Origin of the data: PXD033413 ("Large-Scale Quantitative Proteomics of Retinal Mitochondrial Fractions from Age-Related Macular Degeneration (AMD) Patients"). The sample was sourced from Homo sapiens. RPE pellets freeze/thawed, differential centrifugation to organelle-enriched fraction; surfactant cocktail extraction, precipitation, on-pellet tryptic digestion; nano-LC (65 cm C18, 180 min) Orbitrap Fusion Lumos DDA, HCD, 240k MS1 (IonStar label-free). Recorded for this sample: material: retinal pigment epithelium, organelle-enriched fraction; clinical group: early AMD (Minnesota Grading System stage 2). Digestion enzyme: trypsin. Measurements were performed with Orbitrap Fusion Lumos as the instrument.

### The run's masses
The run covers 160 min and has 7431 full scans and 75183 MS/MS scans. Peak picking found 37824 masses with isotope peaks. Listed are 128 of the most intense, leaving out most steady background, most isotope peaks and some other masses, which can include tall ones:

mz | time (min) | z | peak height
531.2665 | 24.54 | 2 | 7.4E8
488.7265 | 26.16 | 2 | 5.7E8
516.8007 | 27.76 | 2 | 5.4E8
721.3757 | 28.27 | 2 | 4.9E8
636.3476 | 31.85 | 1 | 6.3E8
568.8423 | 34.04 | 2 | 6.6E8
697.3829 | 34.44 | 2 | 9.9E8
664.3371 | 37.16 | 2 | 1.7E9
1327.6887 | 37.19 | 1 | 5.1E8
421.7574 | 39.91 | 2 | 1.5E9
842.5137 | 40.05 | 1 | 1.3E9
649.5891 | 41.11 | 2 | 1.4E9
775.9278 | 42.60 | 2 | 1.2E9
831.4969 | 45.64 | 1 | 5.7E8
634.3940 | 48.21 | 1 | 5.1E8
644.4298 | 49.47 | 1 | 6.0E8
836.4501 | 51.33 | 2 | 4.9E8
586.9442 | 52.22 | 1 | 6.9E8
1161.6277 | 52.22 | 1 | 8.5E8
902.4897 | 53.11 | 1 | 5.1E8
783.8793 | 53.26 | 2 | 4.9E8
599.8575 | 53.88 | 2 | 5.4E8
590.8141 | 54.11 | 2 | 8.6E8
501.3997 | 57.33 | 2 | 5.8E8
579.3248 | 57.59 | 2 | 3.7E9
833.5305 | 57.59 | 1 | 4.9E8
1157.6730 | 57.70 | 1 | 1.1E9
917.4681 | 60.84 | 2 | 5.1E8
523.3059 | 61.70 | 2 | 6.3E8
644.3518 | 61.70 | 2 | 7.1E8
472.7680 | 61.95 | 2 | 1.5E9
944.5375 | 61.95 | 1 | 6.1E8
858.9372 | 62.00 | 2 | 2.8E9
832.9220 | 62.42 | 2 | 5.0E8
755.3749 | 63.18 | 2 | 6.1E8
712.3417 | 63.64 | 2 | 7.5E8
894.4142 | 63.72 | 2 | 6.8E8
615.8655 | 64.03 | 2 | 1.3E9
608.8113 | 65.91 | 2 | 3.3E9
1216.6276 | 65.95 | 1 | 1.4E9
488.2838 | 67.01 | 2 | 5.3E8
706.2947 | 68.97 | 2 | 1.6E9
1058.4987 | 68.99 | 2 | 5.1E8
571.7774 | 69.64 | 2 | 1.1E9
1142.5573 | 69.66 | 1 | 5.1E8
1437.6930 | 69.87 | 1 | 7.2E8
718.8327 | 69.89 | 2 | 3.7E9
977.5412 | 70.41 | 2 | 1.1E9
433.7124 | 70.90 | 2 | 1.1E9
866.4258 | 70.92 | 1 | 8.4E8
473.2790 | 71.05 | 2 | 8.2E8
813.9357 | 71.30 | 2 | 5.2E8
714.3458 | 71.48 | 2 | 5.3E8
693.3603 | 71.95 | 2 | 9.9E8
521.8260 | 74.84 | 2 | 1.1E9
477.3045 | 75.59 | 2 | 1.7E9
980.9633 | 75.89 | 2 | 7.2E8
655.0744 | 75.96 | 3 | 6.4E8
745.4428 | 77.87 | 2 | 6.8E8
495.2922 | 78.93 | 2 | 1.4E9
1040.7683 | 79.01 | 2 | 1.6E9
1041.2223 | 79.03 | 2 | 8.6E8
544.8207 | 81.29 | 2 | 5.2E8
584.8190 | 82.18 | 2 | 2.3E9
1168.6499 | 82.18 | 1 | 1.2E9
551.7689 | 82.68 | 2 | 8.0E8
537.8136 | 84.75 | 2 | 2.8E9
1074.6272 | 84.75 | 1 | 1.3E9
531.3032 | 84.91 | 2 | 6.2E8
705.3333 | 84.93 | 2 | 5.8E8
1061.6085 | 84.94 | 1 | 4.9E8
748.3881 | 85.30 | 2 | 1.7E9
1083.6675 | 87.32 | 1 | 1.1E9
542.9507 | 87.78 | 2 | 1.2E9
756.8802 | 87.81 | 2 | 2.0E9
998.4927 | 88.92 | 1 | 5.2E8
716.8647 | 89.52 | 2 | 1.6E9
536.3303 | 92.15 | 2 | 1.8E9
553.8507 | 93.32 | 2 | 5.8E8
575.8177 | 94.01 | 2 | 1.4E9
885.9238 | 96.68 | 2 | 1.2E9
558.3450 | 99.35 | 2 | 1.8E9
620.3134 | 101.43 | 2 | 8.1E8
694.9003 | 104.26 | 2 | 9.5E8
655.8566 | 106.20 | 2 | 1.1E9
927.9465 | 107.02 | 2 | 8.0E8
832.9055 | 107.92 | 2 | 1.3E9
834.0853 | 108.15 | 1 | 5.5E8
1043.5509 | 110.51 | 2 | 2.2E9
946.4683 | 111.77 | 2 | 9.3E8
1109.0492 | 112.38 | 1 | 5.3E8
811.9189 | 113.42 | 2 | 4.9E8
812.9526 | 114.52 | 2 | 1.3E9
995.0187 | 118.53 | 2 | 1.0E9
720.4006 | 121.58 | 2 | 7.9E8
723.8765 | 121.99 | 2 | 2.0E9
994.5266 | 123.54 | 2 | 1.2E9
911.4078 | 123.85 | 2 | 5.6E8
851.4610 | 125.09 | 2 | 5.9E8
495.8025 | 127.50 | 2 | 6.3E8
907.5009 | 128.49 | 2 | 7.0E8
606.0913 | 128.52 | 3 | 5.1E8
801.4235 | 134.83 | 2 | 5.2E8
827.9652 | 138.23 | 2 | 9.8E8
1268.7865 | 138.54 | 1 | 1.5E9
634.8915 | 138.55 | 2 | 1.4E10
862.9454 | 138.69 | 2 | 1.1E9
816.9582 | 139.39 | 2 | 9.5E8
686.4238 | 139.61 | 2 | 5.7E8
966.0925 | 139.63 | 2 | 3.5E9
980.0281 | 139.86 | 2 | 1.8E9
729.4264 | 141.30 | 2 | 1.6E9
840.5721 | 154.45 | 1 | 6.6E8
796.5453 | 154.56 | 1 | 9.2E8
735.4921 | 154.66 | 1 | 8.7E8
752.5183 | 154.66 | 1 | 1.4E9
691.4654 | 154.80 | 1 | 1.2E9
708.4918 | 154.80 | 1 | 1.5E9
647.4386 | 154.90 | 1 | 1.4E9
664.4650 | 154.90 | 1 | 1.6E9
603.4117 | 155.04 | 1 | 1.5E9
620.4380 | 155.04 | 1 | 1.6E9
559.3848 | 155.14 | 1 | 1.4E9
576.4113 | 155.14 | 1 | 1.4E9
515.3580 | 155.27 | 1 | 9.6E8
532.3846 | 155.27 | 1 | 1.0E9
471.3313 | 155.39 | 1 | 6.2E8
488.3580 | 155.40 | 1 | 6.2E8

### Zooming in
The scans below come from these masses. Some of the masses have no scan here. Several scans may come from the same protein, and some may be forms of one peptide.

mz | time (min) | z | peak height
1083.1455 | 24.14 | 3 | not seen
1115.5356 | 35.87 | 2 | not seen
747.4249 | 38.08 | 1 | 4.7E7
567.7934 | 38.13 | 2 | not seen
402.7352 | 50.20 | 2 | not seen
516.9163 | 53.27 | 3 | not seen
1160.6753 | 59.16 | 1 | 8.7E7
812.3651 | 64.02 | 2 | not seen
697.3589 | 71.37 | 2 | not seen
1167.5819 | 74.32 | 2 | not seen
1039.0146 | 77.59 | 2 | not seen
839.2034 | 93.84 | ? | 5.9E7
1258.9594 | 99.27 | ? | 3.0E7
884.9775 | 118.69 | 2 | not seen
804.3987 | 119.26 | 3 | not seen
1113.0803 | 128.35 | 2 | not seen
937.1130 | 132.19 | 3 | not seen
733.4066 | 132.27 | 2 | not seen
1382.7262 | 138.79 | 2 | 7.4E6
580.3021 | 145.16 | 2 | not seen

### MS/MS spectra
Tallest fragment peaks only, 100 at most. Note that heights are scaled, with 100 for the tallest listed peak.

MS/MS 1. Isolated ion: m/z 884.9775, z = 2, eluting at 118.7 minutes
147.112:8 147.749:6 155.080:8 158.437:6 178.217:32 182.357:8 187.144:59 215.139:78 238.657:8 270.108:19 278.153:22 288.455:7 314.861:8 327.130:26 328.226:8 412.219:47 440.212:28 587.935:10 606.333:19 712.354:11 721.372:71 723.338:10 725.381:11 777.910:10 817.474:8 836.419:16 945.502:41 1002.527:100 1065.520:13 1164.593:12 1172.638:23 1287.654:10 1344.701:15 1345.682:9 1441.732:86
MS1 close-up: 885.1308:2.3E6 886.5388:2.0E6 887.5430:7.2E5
Interpretation: TLIPGDGIGPEISAAVMK (almost certain)
Fragment assignments:
147.11  y1
278.15  y2
606.33  y6
945.50  y9
1002.53  y10
1172.64  y12
1287.65  y13
1344.70  y14
1441.73  y15
721.37  y15²⁺
777.91  y16²⁺
215.14  b2
328.23  b3
712.35  y15-H2O²⁺
187.14  a2
155.08  PG internal
270.11  PGD internal
327.13  PGDG internal
440.21  PGDGI internal

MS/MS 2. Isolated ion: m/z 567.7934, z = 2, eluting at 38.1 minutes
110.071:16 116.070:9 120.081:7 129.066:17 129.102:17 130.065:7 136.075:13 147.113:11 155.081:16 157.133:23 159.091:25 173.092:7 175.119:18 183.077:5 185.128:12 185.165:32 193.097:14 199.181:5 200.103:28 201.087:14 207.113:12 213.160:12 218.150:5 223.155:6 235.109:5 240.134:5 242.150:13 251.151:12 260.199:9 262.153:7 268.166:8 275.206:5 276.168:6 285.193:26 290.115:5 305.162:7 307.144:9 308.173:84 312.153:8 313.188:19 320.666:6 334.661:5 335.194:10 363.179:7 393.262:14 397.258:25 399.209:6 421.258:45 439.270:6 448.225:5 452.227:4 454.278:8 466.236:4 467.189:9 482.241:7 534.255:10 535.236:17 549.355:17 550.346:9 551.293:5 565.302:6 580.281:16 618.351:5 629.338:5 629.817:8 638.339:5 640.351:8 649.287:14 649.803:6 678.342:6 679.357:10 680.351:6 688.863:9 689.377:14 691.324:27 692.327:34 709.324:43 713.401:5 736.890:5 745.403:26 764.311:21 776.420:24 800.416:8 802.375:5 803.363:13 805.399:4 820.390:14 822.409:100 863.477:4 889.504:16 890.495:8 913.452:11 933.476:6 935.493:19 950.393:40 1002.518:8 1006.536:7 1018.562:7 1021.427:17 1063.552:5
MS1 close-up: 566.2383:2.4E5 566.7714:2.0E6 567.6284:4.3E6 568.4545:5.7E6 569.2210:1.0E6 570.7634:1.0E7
Interpretation: AGAIIENMSTK (almost certain)
Fragment assignments:
147.11  y1
335.19  y3
466.24  y4
580.28  y5
709.32  y6
822.41  y7
935.49  y8
1006.54  y9
1063.55  y10
129.07  b2
200.10  b3
313.19  b4
129.10  y1-H2O
448.23  y4-H2O
285.19  a4
242.15  GAI internal

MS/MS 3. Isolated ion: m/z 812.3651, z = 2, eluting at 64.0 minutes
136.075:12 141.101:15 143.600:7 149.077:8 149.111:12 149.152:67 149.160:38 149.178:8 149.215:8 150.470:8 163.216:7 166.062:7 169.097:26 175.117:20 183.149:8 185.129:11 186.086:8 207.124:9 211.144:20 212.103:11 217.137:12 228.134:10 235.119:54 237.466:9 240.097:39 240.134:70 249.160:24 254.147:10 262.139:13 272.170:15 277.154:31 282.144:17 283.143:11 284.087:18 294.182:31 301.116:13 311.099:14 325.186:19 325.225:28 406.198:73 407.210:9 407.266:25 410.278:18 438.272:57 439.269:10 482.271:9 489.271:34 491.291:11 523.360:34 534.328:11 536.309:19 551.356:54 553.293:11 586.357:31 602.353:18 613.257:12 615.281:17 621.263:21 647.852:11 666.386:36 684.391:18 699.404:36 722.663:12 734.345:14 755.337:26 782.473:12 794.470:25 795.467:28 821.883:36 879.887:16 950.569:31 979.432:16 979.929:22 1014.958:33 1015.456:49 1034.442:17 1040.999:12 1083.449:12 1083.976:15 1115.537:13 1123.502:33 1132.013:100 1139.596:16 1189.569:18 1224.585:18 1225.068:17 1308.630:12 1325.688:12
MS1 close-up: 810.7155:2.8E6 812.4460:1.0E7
Interpretation: no peptide assigned

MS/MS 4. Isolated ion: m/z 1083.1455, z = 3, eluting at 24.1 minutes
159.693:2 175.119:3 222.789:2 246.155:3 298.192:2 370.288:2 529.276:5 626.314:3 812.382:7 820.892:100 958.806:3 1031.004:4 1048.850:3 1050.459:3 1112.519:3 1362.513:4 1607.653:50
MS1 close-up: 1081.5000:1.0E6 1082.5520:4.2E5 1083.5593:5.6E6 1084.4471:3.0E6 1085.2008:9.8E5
Interpretation: QEPTSESSMEDSPTTERLNFDRFDIC[Carbamidomethyl]R (about even); or C[Carbamidomethyl]LDSM[Oxidation]C[Carbamidomethyl]C[Carbamidomethyl]FPEGEAAC[Carbamidomethyl]ASVGRMLERVIGR (less likely)
Fragment assignments under the best match:
175.12  y1
820.89  y12²⁺
1607.65  b15
812.38  y12-NH3²⁺

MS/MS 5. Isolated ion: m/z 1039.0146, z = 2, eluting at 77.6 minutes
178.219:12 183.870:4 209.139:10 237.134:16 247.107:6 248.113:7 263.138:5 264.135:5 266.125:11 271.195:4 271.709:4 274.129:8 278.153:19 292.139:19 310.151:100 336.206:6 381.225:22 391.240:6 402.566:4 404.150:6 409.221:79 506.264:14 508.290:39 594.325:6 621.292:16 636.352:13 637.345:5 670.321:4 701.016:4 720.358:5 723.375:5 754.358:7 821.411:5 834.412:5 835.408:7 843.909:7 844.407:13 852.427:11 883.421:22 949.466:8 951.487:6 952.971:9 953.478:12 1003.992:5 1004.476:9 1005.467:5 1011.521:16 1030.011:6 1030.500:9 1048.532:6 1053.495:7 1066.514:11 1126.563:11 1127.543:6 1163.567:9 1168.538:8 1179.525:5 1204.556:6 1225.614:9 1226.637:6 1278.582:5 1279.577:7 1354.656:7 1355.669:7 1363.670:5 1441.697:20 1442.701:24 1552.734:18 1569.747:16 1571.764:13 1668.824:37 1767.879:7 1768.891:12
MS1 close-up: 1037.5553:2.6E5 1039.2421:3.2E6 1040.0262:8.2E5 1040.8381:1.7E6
Interpretation: ATHVVQSEVDKYVDDIMK (almost certain)
Fragment assignments:
278.15  y2
391.24  y3
506.26  y4
621.29  y5
720.36  y6
883.42  y7
1011.52  y8
1126.56  y9
1225.61  y10
1354.66  y11
1441.70  y12
1569.75  y13
1668.82  y14
1767.88  y15
952.97  y16²⁺
310.15  b3
409.22  b4
508.29  b5
636.35  b6
723.38  b7
852.43  b8
951.49  b9
1066.51  b10
1571.76  b14
843.91  b15²⁺
1552.73  y13-NH3
292.14  b3-H2O
834.41  b8-H2O
835.41  b8-NH3
381.23  a4
1030.01  precursor-H2O²⁺
1030.50  precursor-NH3²⁺
209.14  HV-CO internal
237.13  HV internal
263.14  YV internal
336.21  HVV internal
844.41  b15²⁺ 13C
953.48  y16²⁺ 13C
1355.67  y11 13C
1442.70  y12 13C
1768.89  y15 13C

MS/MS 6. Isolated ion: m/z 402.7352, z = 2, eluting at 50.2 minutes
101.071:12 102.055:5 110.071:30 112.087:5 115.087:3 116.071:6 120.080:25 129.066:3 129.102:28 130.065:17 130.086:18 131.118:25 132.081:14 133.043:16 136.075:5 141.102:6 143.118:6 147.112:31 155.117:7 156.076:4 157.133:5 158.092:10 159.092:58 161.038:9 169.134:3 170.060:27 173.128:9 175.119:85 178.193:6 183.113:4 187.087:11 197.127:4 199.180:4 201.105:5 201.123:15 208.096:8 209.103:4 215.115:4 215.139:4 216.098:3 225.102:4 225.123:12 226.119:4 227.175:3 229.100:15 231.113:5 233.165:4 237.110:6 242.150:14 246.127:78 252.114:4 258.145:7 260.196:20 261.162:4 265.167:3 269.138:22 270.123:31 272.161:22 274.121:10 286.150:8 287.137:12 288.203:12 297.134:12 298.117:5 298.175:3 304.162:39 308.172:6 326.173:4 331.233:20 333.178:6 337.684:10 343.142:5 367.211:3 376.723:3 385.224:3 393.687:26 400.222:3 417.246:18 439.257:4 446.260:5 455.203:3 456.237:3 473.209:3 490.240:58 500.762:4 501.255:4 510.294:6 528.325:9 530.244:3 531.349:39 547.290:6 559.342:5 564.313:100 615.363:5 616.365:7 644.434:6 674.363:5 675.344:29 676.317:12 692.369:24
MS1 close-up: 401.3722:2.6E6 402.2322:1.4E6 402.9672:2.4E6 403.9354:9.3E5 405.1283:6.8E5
Interpretation: C[Carbamidomethyl]ISIALK (highly likely)
Fragment assignments:
147.11  y1
260.20  y2
331.23  y3
531.35  y5
644.43  y6
274.12  b2
129.10  y1-H2O
130.09  y1-NH3
343.14  b3-H2O
133.04  a1
246.13  a2

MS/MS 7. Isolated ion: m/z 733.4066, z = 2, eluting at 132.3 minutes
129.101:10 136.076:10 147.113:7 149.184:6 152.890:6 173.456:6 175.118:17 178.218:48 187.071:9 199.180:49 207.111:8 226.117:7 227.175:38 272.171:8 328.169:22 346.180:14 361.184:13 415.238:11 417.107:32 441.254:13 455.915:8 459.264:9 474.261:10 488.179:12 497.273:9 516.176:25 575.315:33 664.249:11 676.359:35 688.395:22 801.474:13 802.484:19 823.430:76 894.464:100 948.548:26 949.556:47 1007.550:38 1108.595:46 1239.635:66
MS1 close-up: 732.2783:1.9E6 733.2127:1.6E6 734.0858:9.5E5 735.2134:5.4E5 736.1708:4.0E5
Interpretation: LIMTLAFTTLGER (almost certain)
Fragment assignments:
175.12  y1
361.18  y3
474.26  y4
575.32  y5
676.36  y6
823.43  y7
894.46  y8
1007.55  y9
1108.60  y10
1239.64  y11
227.18  b2
459.26  b4
441.25  b4-H2O
199.18  a2
187.07  GE internal
328.17  IMT-H2O internal
346.18  IMT internal

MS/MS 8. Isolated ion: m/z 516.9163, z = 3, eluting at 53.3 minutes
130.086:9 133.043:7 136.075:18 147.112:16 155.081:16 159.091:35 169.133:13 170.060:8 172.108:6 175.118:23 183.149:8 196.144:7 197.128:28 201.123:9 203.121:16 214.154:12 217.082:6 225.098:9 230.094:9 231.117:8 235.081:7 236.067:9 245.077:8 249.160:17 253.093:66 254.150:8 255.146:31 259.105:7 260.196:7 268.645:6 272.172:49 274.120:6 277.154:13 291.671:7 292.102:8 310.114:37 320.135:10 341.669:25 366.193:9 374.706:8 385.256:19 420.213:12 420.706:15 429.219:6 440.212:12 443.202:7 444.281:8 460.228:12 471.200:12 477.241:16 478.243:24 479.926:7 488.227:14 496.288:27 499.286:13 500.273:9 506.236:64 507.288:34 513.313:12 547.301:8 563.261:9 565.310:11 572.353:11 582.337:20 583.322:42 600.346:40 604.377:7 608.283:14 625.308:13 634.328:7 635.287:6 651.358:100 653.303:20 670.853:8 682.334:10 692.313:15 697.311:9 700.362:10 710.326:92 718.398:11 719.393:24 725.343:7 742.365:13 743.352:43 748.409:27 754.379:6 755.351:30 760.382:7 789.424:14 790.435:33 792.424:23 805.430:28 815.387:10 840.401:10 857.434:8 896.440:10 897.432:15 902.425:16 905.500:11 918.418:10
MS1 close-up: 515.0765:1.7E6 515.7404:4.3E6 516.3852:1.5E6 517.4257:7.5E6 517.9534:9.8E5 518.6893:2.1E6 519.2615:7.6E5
Interpretation: unidentified

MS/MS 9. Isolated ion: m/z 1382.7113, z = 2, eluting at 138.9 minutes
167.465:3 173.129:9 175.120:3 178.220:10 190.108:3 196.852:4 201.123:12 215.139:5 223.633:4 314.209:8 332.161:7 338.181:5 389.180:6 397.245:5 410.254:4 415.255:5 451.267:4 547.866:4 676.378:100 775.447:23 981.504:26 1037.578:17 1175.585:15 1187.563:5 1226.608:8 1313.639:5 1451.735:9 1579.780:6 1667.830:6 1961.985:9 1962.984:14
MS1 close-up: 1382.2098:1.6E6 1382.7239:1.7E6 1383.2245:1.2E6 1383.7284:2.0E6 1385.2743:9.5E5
Interpretation: TVLTPFSGPPTSQADLDYVVPQIYR (highly likely)
Fragment assignments:
175.12  y1
338.18  y2
451.27  y3
676.38  y5
775.45  y6
1037.58  y8
1961.99  y17
981.50  y17²⁺
1175.59  y21²⁺
201.12  b2
314.21  b3
415.26  b4
397.25  b4-H2O
173.13  a2
215.14  LT internal
332.16  PFS internal
389.18  PFSG internal
1962.98  y17 13C

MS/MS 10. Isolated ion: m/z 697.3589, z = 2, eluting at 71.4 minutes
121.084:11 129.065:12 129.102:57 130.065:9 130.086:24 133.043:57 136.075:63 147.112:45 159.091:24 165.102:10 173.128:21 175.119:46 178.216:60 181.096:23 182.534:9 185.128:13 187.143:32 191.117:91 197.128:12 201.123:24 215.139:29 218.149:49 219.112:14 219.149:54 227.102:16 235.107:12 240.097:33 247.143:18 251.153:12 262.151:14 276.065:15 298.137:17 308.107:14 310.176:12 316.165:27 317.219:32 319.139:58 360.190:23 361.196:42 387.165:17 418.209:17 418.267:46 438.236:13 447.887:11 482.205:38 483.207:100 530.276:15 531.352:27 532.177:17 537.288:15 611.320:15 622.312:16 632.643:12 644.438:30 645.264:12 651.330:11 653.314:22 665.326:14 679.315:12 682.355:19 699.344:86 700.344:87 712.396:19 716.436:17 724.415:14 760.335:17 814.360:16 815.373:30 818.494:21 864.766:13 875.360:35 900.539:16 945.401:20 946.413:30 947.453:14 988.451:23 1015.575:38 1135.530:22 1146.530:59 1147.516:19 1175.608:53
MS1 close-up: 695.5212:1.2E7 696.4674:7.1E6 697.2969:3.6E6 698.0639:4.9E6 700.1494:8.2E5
Interpretation: AFC[Carbamidomethyl]DQQLLTVAK (almost certain)
Fragment assignments:
147.11  y1
218.15  y2
317.22  y3
418.27  y4
531.35  y5
644.44  y6
900.54  y8
1015.58  y9
1175.61  y10
219.11  b2
129.10  y1-H2O
130.09  y1-NH3
201.12  y2-NH3
191.12  a2
532.18  C[Carbamidomethyl]DQQ internal
133.04  immonium C(cam)

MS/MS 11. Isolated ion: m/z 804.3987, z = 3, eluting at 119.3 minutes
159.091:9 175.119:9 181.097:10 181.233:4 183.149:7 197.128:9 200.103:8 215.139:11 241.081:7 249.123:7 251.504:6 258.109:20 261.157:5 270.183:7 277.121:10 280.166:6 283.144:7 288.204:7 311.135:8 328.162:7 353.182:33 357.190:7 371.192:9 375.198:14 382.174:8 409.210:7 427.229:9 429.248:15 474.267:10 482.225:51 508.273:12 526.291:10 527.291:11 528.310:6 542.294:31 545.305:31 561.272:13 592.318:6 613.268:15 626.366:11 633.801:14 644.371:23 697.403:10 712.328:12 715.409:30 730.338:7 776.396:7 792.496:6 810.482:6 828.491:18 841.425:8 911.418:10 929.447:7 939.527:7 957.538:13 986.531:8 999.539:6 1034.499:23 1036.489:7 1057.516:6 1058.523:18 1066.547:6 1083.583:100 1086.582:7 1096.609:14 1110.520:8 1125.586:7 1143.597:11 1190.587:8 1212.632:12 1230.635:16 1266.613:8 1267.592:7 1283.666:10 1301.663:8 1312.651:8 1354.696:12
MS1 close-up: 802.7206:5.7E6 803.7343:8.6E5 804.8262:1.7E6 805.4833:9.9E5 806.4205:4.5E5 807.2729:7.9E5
Interpretation: unassigned

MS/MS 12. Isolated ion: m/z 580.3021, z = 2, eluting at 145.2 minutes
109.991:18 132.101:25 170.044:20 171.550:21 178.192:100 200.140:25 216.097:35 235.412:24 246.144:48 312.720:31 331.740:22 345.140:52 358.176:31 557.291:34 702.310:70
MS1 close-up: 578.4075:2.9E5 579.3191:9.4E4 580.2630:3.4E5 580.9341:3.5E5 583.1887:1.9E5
Interpretation: [Gln->pyro-Glu]-QFVSQELVNL (highly likely)
Fragment assignments:
132.10  y1
246.14  y2
358.18  b3
702.31  b6
345.14  SQE internal

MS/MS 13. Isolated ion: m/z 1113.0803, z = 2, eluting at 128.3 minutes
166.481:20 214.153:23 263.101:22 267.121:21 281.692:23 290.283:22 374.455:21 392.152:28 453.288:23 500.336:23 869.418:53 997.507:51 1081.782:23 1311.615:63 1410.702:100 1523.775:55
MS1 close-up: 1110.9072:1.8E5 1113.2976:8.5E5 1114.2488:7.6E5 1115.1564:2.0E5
Interpretation: QLFDVVIVQADKPSFFTDR (highly likely)
Fragment assignments:
869.42  y7
997.51  y8
1311.62  y11
1410.70  y12
1523.78  y13
214.15  a2
263.10  FD internal

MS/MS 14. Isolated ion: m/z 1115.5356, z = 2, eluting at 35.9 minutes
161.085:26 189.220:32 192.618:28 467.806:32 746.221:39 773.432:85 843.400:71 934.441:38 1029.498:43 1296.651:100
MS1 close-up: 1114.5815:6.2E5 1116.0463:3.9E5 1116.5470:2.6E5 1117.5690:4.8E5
Interpretation: TKEQFGQDGPISVHC[Carbamidomethyl]SAGVGR (about even)
Fragment assignments:
843.40  y8
1029.50  y10
1296.65  y13
934.44  b8

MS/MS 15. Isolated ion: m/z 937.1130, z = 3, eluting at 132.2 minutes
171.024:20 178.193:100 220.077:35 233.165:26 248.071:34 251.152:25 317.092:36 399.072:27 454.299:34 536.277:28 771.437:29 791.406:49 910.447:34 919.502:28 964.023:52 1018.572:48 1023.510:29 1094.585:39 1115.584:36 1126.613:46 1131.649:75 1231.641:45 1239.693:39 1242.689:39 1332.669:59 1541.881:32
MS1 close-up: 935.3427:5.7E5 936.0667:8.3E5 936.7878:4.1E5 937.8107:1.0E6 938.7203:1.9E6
Interpretation: C[Carbamidomethyl]SSGSTDTSPVIDAVTHALTATTPYTR (highly likely)
Fragment assignments:
536.28  y4
910.45  y8
1094.59  y10
1231.64  y11
1332.67  y12
964.02  y18²⁺
1115.58  y21²⁺
248.07  b2
791.41  y7-H2O
317.09  b3-H2O
220.08  a2

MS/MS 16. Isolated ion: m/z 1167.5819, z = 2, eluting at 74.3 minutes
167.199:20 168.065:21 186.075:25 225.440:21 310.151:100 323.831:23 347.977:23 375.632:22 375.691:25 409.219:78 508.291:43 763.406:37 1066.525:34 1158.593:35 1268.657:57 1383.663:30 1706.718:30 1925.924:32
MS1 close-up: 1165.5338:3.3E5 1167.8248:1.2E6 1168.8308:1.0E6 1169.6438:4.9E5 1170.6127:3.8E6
Compared with scan 5, this peptide measures about 257.13 Da heavier. Recurring here: that scan's b3, b4, b5 and b10. Moved by the same mass: that scan's y4 to 763.41 (y6 here), y8 to 1268.66 (y10 here), y14 to 1925.92 (y16 here).
Interpretation: ATHVVQSEVDKYVDDIMKEK (highly likely)
Fragment assignments:
763.41  y6
1268.66  y10
1383.66  y11
1925.92  y16
310.15  b3
409.22  b4
508.29  b5
1066.53  b10
1158.59  precursor-H2O²⁺

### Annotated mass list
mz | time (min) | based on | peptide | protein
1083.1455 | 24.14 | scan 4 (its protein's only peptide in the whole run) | QEPTSESSMEDSPTTERLNFDRFDIC[Carbamidomethyl]R (only a guess) | BTAF1, if the peptide is right (rests on one peptide)
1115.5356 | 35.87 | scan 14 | TKEQFGQDGPISVHC[Carbamidomethyl]SAGVGR (uncertain) | PTPRS (or a close relative), if the peptide is right
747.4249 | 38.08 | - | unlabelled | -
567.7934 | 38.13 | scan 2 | AGAIIENMSTK | WLS
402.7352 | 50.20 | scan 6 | C[Carbamidomethyl]ISIALK | DNAJB12
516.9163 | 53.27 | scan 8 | unlabelled | -
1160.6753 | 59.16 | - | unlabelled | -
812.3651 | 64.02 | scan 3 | unlabelled | -
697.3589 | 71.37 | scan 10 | AFC[Carbamidomethyl]DQQLLTVAK | QRSL1
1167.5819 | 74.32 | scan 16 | ATHVVQSEVDKYVDDIMKEK | ELMOD2
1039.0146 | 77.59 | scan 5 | ATHVVQSEVDKYVDDIMK | ELMOD2
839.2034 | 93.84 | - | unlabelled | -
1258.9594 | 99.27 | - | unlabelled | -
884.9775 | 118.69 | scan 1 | TLIPGDGIGPEISAAVMK | IDH3A
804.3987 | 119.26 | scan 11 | unlabelled | -
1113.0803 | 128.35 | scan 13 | QLFDVVIVQADKPSFFTDR | NT5DC2
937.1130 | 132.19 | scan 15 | C[Carbamidomethyl]SSGSTDTSPVIDAVTHALTATTPYTR | BDH1
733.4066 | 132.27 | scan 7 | LIMTLAFTTLGER | SCARB1
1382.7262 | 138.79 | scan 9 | TVLTPFSGPPTSQADLDYVVPQIYR | PIGO
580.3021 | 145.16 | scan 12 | [Gln->pyro-Glu]-QFVSQELVNL | ABHD17B

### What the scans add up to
- Scans 5 and 16: 2 peptides of ELMO domain-containing protein 2 (ELMOD2, Q8IZ81). These scans cover residues 62-81 of its 293 residues.